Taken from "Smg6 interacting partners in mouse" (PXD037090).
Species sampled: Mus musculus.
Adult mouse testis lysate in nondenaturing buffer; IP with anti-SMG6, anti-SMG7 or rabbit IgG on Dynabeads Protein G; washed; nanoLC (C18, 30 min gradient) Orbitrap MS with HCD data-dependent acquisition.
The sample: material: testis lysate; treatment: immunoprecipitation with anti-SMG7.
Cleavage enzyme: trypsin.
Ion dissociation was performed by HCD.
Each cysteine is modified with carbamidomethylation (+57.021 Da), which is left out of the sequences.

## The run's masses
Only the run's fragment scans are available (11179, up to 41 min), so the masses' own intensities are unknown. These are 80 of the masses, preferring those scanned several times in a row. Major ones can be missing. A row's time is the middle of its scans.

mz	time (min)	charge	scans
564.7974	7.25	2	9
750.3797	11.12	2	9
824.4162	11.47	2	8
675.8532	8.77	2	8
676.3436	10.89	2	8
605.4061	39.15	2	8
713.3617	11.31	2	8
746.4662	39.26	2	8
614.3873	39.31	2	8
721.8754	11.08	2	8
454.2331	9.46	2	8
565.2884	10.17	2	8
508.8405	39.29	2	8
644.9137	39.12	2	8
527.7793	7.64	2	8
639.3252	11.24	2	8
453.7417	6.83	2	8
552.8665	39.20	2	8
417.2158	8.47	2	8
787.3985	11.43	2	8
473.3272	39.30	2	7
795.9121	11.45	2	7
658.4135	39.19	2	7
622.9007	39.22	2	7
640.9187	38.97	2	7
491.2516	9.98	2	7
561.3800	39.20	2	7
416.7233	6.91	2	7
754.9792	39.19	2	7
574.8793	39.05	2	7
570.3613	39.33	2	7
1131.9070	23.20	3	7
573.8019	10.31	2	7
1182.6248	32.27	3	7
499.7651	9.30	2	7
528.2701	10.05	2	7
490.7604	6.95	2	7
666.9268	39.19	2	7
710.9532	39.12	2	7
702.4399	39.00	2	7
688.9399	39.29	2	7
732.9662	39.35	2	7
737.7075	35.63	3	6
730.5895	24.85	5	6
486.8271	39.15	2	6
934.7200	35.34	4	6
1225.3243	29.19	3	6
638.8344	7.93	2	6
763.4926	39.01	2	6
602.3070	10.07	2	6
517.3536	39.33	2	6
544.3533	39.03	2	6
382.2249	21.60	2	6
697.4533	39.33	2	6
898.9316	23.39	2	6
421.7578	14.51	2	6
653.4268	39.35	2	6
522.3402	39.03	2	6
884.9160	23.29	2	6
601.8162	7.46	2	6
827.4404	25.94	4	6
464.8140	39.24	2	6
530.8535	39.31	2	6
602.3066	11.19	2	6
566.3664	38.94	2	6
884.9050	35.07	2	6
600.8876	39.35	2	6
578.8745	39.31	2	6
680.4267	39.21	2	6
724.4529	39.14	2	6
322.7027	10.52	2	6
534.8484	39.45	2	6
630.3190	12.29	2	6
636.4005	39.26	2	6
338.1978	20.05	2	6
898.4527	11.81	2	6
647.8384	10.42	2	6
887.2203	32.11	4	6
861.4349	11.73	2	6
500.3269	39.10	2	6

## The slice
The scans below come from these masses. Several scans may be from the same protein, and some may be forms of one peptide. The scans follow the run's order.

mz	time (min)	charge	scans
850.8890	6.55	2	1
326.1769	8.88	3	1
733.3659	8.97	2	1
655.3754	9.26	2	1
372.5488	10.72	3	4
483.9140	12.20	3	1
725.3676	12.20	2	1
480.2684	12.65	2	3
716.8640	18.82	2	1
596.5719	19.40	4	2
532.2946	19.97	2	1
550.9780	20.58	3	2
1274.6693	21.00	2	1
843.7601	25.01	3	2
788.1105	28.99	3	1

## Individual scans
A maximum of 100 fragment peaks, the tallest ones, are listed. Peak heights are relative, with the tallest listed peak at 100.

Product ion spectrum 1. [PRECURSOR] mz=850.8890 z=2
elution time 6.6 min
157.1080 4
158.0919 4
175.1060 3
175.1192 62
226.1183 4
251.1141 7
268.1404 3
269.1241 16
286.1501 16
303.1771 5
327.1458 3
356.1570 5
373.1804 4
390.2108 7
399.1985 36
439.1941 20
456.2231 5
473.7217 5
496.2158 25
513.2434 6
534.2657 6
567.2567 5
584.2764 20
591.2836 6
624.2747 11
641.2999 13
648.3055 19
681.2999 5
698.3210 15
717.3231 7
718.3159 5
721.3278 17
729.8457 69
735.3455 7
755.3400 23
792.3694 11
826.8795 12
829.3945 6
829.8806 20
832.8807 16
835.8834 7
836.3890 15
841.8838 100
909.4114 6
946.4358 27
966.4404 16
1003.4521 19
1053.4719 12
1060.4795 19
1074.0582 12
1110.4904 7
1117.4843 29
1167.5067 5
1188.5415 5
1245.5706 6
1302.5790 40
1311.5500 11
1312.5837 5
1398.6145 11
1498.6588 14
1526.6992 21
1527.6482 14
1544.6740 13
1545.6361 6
Candidate peptides:
- (ac)-AERGGAGGGPGGSGGGSSQR (confidence 0.99)
Protein: Phosphofurin acidic cluster sorting protein 1 (Pacs1, Q8K212)
Fragment matches:
157.1080 y1-H2O
158.0919 y1-NH3
175.1192 y1
269.1241 internal GGGP
286.1501 y2-NH3
303.1771 y2
356.1570 internal PGGSG
373.1804 y3-NH3
390.2108 y3
399.1985 b3
439.1941 b4-NH3
456.2231 b4
473.7217 y11++
496.2158 b5-NH3
513.2434 b5
534.2657 y5
567.2567 b6-NH3
584.2764 b6
591.2836 y6
624.2747 b7-NH3
641.2999 b7
648.3055 y7
681.2999 b8-NH3
698.3210 b8
717.3231 y8-H2O
718.3159 y8-NH3
721.3278 y18-NH3++
729.8457 y18++
735.3455 y8
755.3400 b9
792.3694 y9
841.8838 precursor-H2O++
909.4114 b11
946.4358 y11
966.4404 b12
1003.4521 y12
1053.4719 b13
1060.4795 y13
1110.4904 b14
1117.4843 y14
1167.5067 b15
1188.5415 y15
1245.5706 y16
1302.5790 y17
1311.5500 b17
1398.6145 b18

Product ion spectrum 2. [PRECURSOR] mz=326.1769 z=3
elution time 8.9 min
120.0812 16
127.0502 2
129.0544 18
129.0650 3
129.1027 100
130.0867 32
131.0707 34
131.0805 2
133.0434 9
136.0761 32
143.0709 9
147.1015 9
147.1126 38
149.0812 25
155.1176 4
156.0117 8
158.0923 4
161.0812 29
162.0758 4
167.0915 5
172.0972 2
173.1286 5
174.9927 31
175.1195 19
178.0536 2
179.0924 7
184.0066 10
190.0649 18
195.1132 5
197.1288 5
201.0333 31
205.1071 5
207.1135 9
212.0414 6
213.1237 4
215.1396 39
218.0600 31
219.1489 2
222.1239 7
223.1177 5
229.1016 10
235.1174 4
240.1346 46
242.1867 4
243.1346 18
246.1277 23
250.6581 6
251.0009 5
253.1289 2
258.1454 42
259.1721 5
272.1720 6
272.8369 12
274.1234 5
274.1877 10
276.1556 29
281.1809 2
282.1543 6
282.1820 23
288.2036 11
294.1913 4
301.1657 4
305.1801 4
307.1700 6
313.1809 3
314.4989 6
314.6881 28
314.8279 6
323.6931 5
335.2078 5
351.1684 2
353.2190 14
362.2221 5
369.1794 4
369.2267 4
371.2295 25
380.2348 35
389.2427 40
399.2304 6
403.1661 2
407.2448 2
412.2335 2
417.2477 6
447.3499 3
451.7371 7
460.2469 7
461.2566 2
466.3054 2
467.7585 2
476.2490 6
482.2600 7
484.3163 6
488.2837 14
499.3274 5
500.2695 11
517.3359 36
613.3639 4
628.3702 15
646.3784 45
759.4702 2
Candidate peptides:
- GCLEKIEK (confidence 0.99)
Protein: Poly [ADP-ribose] polymerase (Parp1, Q921K2)
Fragment matches:
129.1027 y1-H2O
130.0867 y1-NH3
133.0434 immonium C(cam)
147.1126 y1
190.0649 a2
218.0600 b2
250.6581 y4-NH3++
258.1454 y2-H2O
259.1721 y4++
276.1556 y2
307.1700 y7+++
314.6881 y5-H2O++
323.6931 y5++
371.2295 y3-H2O
380.2348 y6++
389.2427 y3
403.1661 internal CLE
451.7371 y7-NH3++
460.2469 y7++
484.3163 internal LEKI
499.3274 y4-H2O
500.2695 internal EKIE
517.3359 y4
628.3702 y5-H2O
646.3784 y5
759.4702 y6

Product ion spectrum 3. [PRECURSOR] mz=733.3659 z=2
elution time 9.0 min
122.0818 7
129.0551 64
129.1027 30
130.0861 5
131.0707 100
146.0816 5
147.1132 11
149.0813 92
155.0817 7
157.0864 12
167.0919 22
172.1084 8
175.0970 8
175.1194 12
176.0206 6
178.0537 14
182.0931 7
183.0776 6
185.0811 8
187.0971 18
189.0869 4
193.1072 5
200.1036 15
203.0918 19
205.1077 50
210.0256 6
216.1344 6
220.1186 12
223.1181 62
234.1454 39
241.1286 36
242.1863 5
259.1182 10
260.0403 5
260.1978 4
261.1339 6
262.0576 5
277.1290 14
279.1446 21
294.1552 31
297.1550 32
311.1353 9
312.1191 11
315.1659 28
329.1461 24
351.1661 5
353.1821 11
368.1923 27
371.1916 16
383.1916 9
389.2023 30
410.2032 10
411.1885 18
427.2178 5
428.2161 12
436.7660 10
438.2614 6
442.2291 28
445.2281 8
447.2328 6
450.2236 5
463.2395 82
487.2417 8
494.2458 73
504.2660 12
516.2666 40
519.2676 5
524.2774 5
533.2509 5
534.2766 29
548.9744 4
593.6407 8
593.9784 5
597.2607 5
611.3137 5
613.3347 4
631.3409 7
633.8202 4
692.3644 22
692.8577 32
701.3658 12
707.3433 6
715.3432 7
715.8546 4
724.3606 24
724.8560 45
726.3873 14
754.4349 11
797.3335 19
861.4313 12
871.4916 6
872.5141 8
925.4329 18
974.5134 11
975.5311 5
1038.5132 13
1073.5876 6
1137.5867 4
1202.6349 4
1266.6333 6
Candidate peptides:
- QAEVLKAEM(ox)TDSK (confidence 0.99)
Protein: Nonsense-mediated mRNA decay factor SMG7 (Smg7, Q5RJH6)
Fragment matches:
129.1027 y1-H2O
130.0861 y1-NH3
147.1132 y1
172.1084 a2
182.0931 b2-H2O
183.0776 b2-NH3
200.1036 b2
216.1344 y2-H2O
234.1454 y2
311.1353 b3-H2O
312.1191 b3-NH3
329.1461 b3
410.2032 b4-H2O
411.1885 b4-NH3
428.2161 b4
450.2236 y4
524.2774 b5-NH3
597.2607 y5
633.8202 y11++
701.3658 precursor-CH4SO++
724.3606 precursor-H2O++
724.8560 precursor-NH3++
797.3335 y7
861.4313 y8-CH4SO
925.4329 y8
974.5134 y9-CH4SO
1038.5132 y9
1073.5876 y10-CH4SO
1137.5867 y10
1202.6349 y11-CH4SO
1266.6333 y11

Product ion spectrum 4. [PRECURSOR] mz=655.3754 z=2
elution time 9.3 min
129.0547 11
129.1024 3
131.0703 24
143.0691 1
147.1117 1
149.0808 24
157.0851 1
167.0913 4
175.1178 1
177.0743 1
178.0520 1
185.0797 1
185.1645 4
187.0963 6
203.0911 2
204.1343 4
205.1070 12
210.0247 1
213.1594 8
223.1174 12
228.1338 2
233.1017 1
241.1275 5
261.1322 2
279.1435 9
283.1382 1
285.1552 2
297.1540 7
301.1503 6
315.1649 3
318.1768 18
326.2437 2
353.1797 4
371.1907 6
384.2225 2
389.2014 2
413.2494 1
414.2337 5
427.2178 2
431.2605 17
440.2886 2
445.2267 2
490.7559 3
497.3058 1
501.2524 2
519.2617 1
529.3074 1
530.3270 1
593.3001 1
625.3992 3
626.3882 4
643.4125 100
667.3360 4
Candidate peptides: unassigned

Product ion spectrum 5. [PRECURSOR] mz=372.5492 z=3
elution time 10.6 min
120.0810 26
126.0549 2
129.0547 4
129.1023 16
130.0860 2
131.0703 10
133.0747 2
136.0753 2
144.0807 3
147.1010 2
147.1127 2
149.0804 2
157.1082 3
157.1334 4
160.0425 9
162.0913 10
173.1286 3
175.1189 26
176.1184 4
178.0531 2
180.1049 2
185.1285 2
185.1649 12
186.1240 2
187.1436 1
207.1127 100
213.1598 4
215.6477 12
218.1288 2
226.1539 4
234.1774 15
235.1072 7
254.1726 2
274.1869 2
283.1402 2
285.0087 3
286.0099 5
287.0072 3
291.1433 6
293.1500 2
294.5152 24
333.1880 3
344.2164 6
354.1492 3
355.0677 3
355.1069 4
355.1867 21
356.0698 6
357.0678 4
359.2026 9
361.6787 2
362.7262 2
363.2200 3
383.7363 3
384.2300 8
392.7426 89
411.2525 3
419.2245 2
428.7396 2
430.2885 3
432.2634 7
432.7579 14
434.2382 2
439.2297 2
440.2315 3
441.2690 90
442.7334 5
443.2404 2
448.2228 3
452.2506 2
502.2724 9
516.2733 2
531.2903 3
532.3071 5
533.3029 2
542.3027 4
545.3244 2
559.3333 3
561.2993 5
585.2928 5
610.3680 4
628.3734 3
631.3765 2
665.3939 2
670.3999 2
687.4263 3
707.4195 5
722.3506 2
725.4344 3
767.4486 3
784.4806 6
Candidate peptides:
- SFPPKEVRR (confidence 0.99)
Protein: a variant or close relative of Nonsense-mediated mRNA decay factor SMG7 (Smg7, Q5RJH6)
Fragment matches:
120.0810 immonium F
157.1082 y1-H2O
175.1189 y1
207.1127 a2
215.6477 y3++
226.1539 internal PK
235.1072 b2
294.5152 y7+++
344.2164 y5++
383.7363 y6-H2O++
384.2300 y6-NH3++
392.7426 y6++
430.2885 y3
432.2634 y7-H2O++
432.7579 y7-NH3++
441.2690 y7++
452.2506 internal PPKE
542.3027 y4-NH3
559.3333 y4
610.3680 internal PKEVR
670.3999 y5-NH3
687.4263 y5
707.4195 internal PPKEVR
767.4486 y6-NH3
784.4806 y6

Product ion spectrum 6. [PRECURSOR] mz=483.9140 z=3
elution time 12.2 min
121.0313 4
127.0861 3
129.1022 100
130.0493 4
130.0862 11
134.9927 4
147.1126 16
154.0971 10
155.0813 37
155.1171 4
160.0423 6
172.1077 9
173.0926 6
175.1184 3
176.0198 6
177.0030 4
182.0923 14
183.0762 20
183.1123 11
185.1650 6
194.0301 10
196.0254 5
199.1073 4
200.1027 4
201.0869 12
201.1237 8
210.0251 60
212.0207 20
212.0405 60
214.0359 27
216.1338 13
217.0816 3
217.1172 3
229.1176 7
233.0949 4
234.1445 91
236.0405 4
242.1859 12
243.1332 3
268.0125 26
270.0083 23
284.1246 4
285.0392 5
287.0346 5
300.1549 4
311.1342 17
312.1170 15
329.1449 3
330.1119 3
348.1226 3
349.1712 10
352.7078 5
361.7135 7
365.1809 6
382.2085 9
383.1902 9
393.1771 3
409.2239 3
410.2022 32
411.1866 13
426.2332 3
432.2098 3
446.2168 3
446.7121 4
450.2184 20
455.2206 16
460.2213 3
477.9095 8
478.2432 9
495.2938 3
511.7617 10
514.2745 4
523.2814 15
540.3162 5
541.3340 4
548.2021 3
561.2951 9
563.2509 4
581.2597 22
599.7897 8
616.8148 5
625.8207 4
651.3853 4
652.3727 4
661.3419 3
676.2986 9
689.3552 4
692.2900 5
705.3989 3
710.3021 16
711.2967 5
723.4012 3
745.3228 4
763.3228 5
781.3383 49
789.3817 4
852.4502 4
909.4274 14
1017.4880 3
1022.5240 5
Compared with scan 3, the neutral mass is about 16.00 Da lighter. The peaks in common include scan 3's b2, b3, y1, y2 and y4. Moved by the same mass, divided by the ion's charge: scan 3's y5 to 581.2597, y7 to 781.3383, y8 to 909.4274, y9 to 1022.5240, y11++ to 625.8207.
Candidate peptides:
- QAEVLKAEMTDSK (confidence 0.99)
Protein: Nonsense-mediated mRNA decay factor SMG7 (Smg7, Q5RJH6)
Fragment matches:
129.1022 y1-H2O
130.0862 y1-NH3
147.1126 y1
172.1077 a2
173.0926 internal AE-CO
182.0923 b2-H2O
183.0762 b2-NH3
200.1027 b2
201.0869 internal AE
201.1237 internal EV-CO
216.1338 y2-H2O
217.0816 internal TD
217.1172 y2-NH3
229.1176 internal EV
233.0949 internal MT
234.1445 y2
242.1859 internal LK
300.1549 internal AEV
311.1342 b3-H2O
312.1170 b3-NH3
329.1449 b3
330.1119 internal MTD-H2O
348.1226 internal MTD
349.1712 y3
361.7135 b7-H2O++
410.2022 b4-H2O
411.1866 b4-NH3
426.2332 b8-H2O++
432.2098 y4-H2O
446.2168 y8-H2O++
446.7121 y8-NH3++
450.2184 y4
455.2206 y8++
460.2213 internal KAEM
477.9095 precursor-H2O+++
478.2432 precursor-H2O+++ isotope
511.7617 y9++
523.2814 b5-H2O
561.2951 y10++
563.2509 y5-H2O
581.2597 y5
599.7897 b11-H2O++
616.8148 y11-H2O++
625.8207 y11++
651.3853 b6-H2O
661.3419 y12++
692.2900 y6-H2O
710.3021 y6
723.4012 b7-NH3
763.3228 y7-H2O
781.3383 y7
852.4502 b8-NH3
909.4274 y8
1022.5240 y9

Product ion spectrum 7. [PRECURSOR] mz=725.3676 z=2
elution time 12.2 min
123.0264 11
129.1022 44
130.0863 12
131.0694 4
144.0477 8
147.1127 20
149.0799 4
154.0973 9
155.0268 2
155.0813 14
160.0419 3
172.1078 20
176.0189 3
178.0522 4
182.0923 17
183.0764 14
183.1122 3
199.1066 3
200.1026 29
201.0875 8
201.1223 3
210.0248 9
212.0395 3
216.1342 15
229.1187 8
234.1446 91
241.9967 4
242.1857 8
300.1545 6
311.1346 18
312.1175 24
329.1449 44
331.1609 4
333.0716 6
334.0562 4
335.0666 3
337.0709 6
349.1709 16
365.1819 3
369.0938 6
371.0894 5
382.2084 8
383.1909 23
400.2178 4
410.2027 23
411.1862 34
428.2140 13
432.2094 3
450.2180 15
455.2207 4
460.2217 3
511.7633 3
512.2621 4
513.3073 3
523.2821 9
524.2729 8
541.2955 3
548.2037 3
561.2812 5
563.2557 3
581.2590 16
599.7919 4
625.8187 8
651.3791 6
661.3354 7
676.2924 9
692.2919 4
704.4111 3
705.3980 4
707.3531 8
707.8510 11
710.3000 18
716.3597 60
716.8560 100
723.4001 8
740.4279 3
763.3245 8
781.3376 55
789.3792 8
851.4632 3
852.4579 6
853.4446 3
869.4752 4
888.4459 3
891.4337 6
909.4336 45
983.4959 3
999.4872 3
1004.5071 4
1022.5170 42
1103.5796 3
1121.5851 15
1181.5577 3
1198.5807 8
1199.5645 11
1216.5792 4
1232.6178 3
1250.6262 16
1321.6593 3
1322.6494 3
The same neutral mass as scan 6, at another charge and at about the same time. Recurring here: scan 6's y6, y7, y8, y8++, y9, y9++, y11++ and y12++.
Candidate peptides:
- QAEVLKAEMTDSK (confidence 0.99)
Protein: Nonsense-mediated mRNA decay factor SMG7 (Smg7, Q5RJH6)
Fragment matches:
129.1022 y1-H2O
130.0863 y1-NH3
147.1127 y1
172.1078 a2
182.0923 b2-H2O
183.0764 b2-NH3
200.1026 b2
201.0875 internal AE
201.1223 internal EV-CO
216.1342 y2-H2O
229.1187 internal EV
234.1446 y2
242.1857 internal LK
300.1545 internal AEV
311.1346 b3-H2O
312.1175 b3-NH3
329.1449 b3
331.1609 y3-H2O
349.1709 y3
400.2178 a4
410.2027 b4-H2O
411.1862 b4-NH3
428.2140 b4
432.2094 y4-H2O
450.2180 y4
455.2207 y8++
460.2217 internal KAEM
511.7633 y9++
512.2621 y9++ isotope
523.2821 b5-H2O
524.2729 b5-NH3
541.2955 b5
581.2590 y5
599.7919 b11-H2O++
625.8187 y11++
651.3791 b6-H2O
661.3354 y12++
692.2919 y6-H2O
710.3000 y6
716.3597 precursor-H2O++
716.8560 precursor-NH3++
723.4001 b7-NH3
740.4279 b7
763.3245 y7-H2O
781.3376 y7
851.4632 b8-H2O
869.4752 b8
909.4336 y8
1004.5071 y9-H2O
1022.5170 y9
1103.5796 y10-H2O
1121.5851 y10
1198.5807 b11-H2O
1199.5645 b11-NH3
1216.5792 b11
1232.6178 y11-H2O
1250.6262 y11
1321.6593 y12

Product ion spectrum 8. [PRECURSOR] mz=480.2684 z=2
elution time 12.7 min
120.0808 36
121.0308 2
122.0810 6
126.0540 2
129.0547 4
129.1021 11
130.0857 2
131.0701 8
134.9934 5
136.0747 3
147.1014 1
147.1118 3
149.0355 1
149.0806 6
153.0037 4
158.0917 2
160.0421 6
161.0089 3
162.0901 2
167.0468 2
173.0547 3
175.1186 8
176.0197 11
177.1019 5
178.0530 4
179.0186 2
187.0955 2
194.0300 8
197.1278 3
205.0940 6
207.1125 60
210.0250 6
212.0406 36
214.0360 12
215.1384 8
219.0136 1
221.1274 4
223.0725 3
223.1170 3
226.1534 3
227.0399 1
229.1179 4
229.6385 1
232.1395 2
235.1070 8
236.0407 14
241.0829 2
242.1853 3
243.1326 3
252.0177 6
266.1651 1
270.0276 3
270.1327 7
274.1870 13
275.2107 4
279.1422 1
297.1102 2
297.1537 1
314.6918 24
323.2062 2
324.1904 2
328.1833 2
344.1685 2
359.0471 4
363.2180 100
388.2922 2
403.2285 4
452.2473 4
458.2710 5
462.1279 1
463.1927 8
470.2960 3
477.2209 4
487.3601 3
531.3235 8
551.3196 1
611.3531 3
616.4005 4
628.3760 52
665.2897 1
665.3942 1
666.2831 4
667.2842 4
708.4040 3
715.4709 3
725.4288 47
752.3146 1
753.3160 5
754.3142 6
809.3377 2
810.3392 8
Compared with scan 5, the neutral mass is about 156.10 Da lighter. Recurring here: that scan's b2 and y1. Moved by the same mass, divided by the ion's charge: scan 5's y3 to 274.1870 (y2 here), y4 to 403.2285 (y3 here), y5 to 531.3235 (y4 here), y5++ to 266.1651 (y4++ here), y6 to 628.3760 (y5 here).
Candidate peptides:
- SFPPKEVR (confidence 0.99)
Protein: a variant or close relative of Nonsense-mediated mRNA decay factor SMG7 (Smg7, Q5RJH6)
Fragment matches:
120.0808 immonium F
158.0917 y1-NH3
175.1186 y1
207.1125 a2
226.1534 internal PK
229.1179 internal EV
235.1070 b2
266.1651 y4++
274.1870 y2
314.6918 y5++
323.2062 internal PPK
363.2180 y6++
403.2285 y3
452.2473 internal PPKE
531.3235 y4
551.3196 internal PPKEV
611.3531 y5-NH3
628.3760 y5
708.4040 y6-NH3
725.4288 y6
Likely co-fragmented peptide: ELVEVIKK, 2+, precursor 479.30. Ions: y1 147.1118, b2 243.1326, y3 388.2922, y4 487.3601, y5 616.4005, y6 715.4709

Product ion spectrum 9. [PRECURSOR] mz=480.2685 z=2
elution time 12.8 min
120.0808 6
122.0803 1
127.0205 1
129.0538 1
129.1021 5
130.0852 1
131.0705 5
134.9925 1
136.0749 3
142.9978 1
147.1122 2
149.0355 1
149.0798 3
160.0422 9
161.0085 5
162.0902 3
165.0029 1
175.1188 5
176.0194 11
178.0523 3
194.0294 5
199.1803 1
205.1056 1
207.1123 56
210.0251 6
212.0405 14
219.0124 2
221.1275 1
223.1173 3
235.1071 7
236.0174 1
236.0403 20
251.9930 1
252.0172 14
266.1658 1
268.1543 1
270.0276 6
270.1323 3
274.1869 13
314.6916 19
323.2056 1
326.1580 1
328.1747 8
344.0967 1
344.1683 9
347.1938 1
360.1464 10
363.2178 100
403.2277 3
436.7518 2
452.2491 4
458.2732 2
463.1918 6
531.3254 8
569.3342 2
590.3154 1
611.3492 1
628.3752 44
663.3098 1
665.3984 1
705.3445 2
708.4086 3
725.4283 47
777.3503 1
Same precursor as scan 8 and at about the same time. The peaks in common include that scan's y2, y3, y4, y4++, y5, y5++, y6 and y6++.
Candidate peptides:
- SFPPKEVR (confidence 0.99)
Protein: a variant or close relative of Nonsense-mediated mRNA decay factor SMG7 (Smg7, Q5RJH6)
Fragment matches:
120.0808 immonium F
175.1188 y1
207.1123 a2
235.1071 b2
266.1658 y4++
274.1869 y2
314.6916 y5++
323.2056 internal PPK
363.2178 y6++
403.2277 y3
436.7518 y7++
452.2491 internal PPKE
531.3254 y4
611.3492 y5-NH3
628.3752 y5
708.4086 y6-NH3
725.4283 y6

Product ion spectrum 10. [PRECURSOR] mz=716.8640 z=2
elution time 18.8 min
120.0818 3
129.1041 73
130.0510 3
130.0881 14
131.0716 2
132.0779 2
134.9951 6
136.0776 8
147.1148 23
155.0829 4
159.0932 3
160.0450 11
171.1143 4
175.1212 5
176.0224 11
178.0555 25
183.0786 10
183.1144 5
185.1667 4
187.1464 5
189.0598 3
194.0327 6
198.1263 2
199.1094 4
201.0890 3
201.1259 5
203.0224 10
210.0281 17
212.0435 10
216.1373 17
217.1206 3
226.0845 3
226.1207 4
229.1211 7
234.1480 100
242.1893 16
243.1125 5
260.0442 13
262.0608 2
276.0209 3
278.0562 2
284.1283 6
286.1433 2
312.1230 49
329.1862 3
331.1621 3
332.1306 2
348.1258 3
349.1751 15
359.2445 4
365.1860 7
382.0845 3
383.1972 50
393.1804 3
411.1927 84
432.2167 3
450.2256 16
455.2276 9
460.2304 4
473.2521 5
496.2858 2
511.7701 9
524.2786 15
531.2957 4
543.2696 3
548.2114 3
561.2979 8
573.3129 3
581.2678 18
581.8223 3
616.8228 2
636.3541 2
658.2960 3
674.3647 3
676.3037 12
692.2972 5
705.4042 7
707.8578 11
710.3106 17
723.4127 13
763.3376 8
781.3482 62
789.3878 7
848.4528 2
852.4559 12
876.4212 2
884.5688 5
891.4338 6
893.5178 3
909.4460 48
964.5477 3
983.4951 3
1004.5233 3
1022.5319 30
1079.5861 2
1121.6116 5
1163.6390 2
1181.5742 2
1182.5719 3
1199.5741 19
Relative to scan 6, this peptide measures about 17.01 Da lighter. Shared peaks include that scan's y4, y5, y6, y7, y8, y8++, y9 and y9++.
Candidate peptides:
- (pyro)-QAEVLKAEMTDSK (confidence 0.90)
Protein: Nonsense-mediated mRNA decay factor SMG7 (Smg7, Q5RJH6)
Fragment matches:
129.1041 y1-H2O
130.0881 y1-NH3
147.1148 y1
155.0829 a2
183.0786 b2
201.0890 internal AE
201.1259 internal EV-CO
216.1373 y2-H2O
217.1206 y2-NH3
229.1211 internal EV
234.1480 y2
242.1893 internal LK
284.1283 a3
312.1230 b3
329.1862 internal KAE
331.1621 y3-H2O
332.1306 internal AEM
348.1258 internal MTD
349.1751 y3
383.1972 a4
393.1804 b4-H2O
411.1927 b4
432.2167 y4-H2O
450.2256 y4
455.2276 y8++
460.2304 internal KAEM
496.2858 a5
511.7701 y9++
524.2786 b5
581.2678 y5
616.8228 y11-H2O++
692.2972 y6-H2O
705.4042 b7-H2O
707.8578 precursor-H2O++
710.3106 y6
723.4127 b7
763.3376 y7-H2O
781.3482 y7
852.4559 b8
891.4338 y8-H2O
909.4460 y8
983.4951 b9
1004.5233 y9-H2O
1022.5319 y9
1121.6116 y10
1181.5742 b11-H2O
1199.5741 b11

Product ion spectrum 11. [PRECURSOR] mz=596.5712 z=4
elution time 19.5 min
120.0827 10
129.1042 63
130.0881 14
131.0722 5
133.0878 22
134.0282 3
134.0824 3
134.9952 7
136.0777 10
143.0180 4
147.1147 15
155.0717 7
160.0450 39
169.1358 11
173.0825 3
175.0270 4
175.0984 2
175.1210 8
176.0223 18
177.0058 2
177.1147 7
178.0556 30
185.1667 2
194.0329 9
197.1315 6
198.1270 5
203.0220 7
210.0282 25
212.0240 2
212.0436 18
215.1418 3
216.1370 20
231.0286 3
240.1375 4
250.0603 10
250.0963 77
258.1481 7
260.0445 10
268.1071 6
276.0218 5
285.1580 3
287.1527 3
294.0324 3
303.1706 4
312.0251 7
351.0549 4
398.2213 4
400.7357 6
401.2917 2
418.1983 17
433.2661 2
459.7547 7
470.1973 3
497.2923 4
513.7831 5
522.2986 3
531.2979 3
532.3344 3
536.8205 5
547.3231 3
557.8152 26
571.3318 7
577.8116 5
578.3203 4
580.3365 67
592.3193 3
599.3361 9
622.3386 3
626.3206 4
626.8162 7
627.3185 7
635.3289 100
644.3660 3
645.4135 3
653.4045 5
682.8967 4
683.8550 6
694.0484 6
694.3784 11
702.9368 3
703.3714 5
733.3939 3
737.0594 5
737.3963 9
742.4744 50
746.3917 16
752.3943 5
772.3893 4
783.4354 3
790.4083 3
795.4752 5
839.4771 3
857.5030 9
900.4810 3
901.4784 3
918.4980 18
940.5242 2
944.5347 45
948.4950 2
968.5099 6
Candidate peptides:
- RSPGVFRPEQDPVPR(me)MPFEK (confidence 0.80)
- other (confidence 0.20)
Protein: a variant or close relative of Nonsense-mediated mRNA decay factor SMG7 (Smg7, Q5RJH6), if the peptide is right
Fragment matches:
120.0827 immonium F
129.1042 y1-H2O
130.0881 y1-NH3
147.1147 y1
258.1481 y2-H2O
398.2213 b4
400.7357 b7++
459.7547 y7++
470.1973 internal PEQD
497.2923 b5
513.7831 b9++
557.8152 y9++
577.8116 b10++
578.3203 b15+++
592.3193 precursor-NH3++++
626.3206 b11-H2O++
626.8162 b11-NH3++
627.3185 b11-NH3++ isotope
635.3289 b11++
644.3660 b6
683.8550 b12++
703.3714 b18+++
733.3939 b13++
746.3917 b19+++
772.3893 internal PR(me)MPFE
783.4354 b7-NH3
900.4810 y7-H2O
901.4784 y7-NH3
918.4980 y7

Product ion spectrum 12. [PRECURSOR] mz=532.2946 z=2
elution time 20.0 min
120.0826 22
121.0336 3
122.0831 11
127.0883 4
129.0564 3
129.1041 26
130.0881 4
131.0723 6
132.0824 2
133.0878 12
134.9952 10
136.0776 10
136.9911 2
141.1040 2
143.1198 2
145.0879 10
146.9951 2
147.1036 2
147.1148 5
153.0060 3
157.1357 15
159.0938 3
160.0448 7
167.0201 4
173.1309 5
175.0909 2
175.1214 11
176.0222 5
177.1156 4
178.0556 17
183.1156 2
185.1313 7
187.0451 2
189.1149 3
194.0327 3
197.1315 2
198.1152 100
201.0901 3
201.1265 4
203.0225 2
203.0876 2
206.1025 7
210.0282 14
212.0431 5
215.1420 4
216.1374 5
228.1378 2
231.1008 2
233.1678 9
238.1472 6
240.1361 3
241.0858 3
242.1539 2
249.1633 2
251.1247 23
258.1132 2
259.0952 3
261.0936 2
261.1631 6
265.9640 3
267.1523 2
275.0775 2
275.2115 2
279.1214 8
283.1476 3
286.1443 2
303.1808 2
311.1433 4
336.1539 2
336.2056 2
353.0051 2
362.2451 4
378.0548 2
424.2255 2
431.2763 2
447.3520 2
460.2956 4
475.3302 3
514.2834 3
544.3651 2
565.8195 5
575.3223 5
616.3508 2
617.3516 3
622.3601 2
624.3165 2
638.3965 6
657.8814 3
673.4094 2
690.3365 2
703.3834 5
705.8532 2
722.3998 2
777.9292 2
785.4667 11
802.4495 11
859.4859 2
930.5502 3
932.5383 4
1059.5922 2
Candidate peptides:
- MFFYLSKK (confidence 0.90)
Protein: WD repeat-containing protein 35 (Wdr35, Q8BND3)
Fragment matches:
120.0826 immonium F
129.1041 y1-H2O
130.0881 y1-NH3
136.0776 immonium Y
147.1148 y1
251.1247 a2
275.2115 y2
279.1214 b2
362.2451 y3
475.3302 y4
638.3965 y5
785.4667 y6
932.5383 y7

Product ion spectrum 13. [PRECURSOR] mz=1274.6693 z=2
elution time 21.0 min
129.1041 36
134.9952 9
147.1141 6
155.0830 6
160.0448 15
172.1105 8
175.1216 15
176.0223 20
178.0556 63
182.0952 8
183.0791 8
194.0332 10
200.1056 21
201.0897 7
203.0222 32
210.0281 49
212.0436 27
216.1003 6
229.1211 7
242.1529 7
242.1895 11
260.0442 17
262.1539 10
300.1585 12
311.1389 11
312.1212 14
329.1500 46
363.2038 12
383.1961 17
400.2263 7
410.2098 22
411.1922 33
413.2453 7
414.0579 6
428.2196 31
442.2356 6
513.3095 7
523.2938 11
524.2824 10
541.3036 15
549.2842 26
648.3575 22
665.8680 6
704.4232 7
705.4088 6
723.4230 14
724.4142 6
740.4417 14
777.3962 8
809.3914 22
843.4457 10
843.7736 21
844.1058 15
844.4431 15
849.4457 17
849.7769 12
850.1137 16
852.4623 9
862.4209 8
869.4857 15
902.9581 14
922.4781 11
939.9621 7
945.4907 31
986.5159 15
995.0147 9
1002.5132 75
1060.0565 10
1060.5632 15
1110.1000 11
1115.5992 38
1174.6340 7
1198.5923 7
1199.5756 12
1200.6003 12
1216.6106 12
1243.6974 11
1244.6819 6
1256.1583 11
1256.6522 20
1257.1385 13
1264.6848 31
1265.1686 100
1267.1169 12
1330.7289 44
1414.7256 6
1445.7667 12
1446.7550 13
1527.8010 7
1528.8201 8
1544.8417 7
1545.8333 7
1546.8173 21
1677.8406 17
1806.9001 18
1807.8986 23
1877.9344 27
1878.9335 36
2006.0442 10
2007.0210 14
Candidate peptides:
- QAEVLKAEMTDSKLGPAEVWTSR with an M+2 precursor (confidence 0.90)
Protein: Nonsense-mediated mRNA decay factor SMG7 (Smg7, Q5RJH6)
Fragment matches:
155.0830 internal GP
172.1105 a2
175.1216 y1
182.0952 b2-H2O
183.0791 b2-NH3
200.1056 b2
201.0897 internal AE
229.1211 internal EV
242.1895 internal LK
262.1539 y2
300.1585 internal AEV
311.1389 b3-H2O
312.1212 b3-NH3
329.1500 b3
363.2038 y3
400.2263 a4
410.2098 b4-H2O
411.1922 b4-NH3
413.2453 internal AEVL
428.2196 b4
513.3095 a5
523.2938 b5-H2O
524.2824 b5-NH3
541.3036 b5
549.2842 y4
648.3575 y5
665.8680 y12++
740.4417 b7
777.3962 y6
852.4623 b8-NH3
869.4857 b8
945.4907 y8
995.0147 y18-NH3++
1002.5132 y9
1060.0565 y19++
1060.5632 y19++ isotope
1115.5992 y10
1198.5923 b11-H2O
1199.5756 b11-NH3
1216.6106 b11
1243.6974 y11
1330.7289 y12
1445.7667 y13
1527.8010 b14-NH3
1546.8173 y14
1677.8406 y15
1806.9001 y16
1807.8986 y16 isotope
1877.9344 y17
1878.9335 y17 isotope
2006.0442 y18

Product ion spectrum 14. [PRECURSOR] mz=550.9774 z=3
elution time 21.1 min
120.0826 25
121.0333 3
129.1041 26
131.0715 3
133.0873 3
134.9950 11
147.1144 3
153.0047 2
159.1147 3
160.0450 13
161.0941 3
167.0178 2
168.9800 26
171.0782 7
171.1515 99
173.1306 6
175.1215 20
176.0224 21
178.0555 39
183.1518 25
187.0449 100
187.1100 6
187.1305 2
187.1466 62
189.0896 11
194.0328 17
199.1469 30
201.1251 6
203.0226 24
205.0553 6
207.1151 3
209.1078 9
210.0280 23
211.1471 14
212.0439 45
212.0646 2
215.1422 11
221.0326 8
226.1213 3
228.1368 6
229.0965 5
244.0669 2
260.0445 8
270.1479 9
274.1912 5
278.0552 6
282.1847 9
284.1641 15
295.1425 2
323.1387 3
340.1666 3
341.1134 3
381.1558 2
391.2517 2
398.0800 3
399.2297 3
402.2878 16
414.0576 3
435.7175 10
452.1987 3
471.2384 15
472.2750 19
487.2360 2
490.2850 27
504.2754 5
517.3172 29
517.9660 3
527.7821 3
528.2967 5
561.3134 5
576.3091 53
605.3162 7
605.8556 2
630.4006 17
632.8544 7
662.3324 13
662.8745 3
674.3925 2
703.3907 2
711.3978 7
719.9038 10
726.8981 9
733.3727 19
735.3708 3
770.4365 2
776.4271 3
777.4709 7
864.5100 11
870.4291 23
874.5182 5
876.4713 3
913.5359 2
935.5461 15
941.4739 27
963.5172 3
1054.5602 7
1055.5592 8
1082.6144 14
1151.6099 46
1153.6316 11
Candidate peptides:
- VLNNKFASFIDKVR (confidence 0.90)
Fragment matches:
120.0826 immonium F
175.1215 y1
274.1912 y2
402.2878 y3
517.3172 y4
517.9660 y13+++
605.8556 y10++
630.4006 y5
662.8745 y11++
711.3978 y12-NH3++
719.9038 y12++
770.4365 b7-NH3
777.4709 y6
864.5100 y7
935.5461 y8
1082.6144 y9

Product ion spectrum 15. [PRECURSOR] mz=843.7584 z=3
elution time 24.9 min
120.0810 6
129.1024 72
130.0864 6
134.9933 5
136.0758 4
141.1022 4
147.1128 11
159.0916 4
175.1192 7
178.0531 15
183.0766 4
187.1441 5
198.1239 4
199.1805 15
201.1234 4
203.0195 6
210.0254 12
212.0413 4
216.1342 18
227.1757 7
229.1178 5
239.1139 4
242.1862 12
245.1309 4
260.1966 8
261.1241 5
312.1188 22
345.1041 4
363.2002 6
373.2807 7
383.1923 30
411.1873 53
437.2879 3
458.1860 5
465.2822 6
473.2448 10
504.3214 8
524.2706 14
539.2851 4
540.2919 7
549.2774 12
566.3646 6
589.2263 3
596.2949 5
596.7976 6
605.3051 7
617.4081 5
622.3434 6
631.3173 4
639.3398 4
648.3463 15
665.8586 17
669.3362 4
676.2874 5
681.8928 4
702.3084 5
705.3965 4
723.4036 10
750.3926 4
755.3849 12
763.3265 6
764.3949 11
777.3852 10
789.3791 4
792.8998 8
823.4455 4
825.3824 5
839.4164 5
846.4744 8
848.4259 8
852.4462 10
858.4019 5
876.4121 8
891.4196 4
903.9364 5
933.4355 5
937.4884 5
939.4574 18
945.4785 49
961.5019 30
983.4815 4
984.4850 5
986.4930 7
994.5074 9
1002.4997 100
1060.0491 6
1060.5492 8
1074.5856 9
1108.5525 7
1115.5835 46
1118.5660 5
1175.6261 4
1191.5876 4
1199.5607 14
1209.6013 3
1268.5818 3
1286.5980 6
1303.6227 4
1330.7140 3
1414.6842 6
Relative to scan 10, the neutral mass is about 1096.54 Da heavier. The peaks in common include scan 10's b2, b3, b4, b5, b7, b8, b9 and b11. Shifted by that mass, divided by the ion's charge: that scan's y2 to 1330.7140 (y12 here), y9++ to 1060.0491 (y19++ here).
Candidate peptides:
- (pyro)-QAEVLKAEMTDSKLGPAEVWTSR (confidence 0.99)
Protein: Nonsense-mediated mRNA decay factor SMG7 (Smg7, Q5RJH6)
Fragment matches:
159.0916 immonium W
175.1192 y1
183.0766 b2
198.1239 internal SK-H2O
201.1234 internal EV-CO
216.1342 internal SK
229.1178 internal EV
242.1862 internal LK
312.1188 b3
363.2002 y3
383.1923 a4
411.1873 b4
473.2448 y8++
524.2706 b5
549.2774 y4
622.3434 y11++
631.3173 y5-NH3
648.3463 y5
665.8586 y12++
705.3965 b7-H2O
723.4036 b7
755.3849 b14-H2O++
764.3949 b14++
777.3852 y6
792.8998 b15++
839.4164 y15++
848.4259 y7
852.4462 b8
903.9364 y16++
939.4574 y17++
945.4785 y8
983.4815 b9
984.4850 y9-H2O
994.5074 y18-H2O++
1002.4997 y9
1060.0491 y19++
1060.5492 y19++ isotope
1115.5835 y10
1199.5607 b11
1268.5818 b12-H2O
1286.5980 b12
1330.7140 y12
1414.6842 b13

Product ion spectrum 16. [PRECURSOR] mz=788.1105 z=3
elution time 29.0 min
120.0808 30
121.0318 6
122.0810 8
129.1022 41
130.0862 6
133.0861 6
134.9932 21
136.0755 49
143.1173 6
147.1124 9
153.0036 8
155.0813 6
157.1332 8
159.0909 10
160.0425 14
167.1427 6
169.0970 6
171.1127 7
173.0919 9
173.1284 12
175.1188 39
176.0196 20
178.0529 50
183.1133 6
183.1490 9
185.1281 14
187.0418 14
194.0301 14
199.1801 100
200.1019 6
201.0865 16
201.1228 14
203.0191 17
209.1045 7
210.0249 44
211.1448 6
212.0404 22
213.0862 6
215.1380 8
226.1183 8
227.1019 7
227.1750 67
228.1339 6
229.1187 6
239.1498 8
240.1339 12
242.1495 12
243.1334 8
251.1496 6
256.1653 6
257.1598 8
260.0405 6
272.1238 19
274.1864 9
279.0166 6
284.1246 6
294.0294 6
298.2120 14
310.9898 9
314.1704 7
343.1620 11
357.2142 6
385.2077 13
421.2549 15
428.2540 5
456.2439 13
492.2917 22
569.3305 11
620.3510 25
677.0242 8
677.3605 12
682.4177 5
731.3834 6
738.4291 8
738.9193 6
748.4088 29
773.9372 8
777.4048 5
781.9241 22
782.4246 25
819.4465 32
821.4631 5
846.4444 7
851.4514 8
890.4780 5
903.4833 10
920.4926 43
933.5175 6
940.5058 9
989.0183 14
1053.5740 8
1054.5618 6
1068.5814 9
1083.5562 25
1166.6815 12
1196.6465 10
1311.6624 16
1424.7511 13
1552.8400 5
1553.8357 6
Candidate peptides:
- LLAEAALQKLDLYTAQQAFVR (confidence 0.99)
Protein: WD repeat-containing protein 35 (Wdr35, Q8BND3)
Fragment matches:
120.0808 immonium F
136.0755 immonium Y
155.0813 internal TA-H2O
157.1332 internal LA-CO
173.0919 internal TA
175.1188 y1
185.1281 internal LA
199.1801 a2
200.1019 internal AQ
201.0865 internal AE
201.1228 internal LD-CO
227.1750 b2
229.1187 internal LD
242.1495 internal LQ
256.1653 internal AAL
257.1598 y2-NH3
272.1238 internal AEA
274.1864 y2
298.2120 b3
314.1704 internal LAE
343.1620 internal AEAA
357.2142 internal KLD
385.2077 internal LAEA
421.2549 y3
492.2917 y4
569.3305 b6
620.3510 y5
682.4177 b7
731.3834 y6-NH3
748.4088 y6
819.4465 y7
920.4926 y8
1068.5814 y19++
1083.5562 y9
1166.6815 b11
1196.6465 y10
1311.6624 y11
1424.7511 y12
1552.8400 y13
1553.8357 y13 isotope

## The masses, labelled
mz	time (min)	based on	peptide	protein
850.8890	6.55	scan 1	(ac)-AERGGAGGGPGGSGGGSSQR	Pacs1
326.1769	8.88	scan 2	GCLEKIEK	Parp1
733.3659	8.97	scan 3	QAEVLKAEM(ox)TDSK	Smg7
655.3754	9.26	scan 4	no label	-
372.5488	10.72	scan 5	SFPPKEVRR	a variant or close relative of Smg7
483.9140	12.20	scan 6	QAEVLKAEMTDSK	Smg7
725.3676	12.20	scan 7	QAEVLKAEMTDSK	Smg7
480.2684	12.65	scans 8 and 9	SFPPKEVR	a variant or close relative of Smg7
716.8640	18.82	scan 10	(pyro)-QAEVLKAEMTDSK	Smg7
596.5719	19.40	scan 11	RSPGVFRPEQDPVPR(me)MPFEK (uncertain)	a variant or close relative of Smg7, if the peptide is right
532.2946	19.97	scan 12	MFFYLSKK	Wdr35
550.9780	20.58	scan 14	VLNNKFASFIDKVR	-
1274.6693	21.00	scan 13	QAEVLKAEMTDSKLGPAEVWTSR with an M+2 precursor	Smg7
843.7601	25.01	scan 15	(pyro)-QAEVLKAEMTDSKLGPAEVWTSR	Smg7
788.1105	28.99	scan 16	LLAEAALQKLDLYTAQQAFVR	Wdr35

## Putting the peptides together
- Scans 3, 5, 6, 7, 8, 9, 10, 13 and 15: 4 peptides of Nonsense-mediated mRNA decay factor SMG7 (Smg7, Q5RJH6) or of its close relatives. Scan 11 may belong here too.
- Scans 12 and 16: 2 peptides of WD repeat-containing protein 35 (Wdr35, Q8BND3). These scans cover residues 1-8 and 701-721 of its 1181 residues.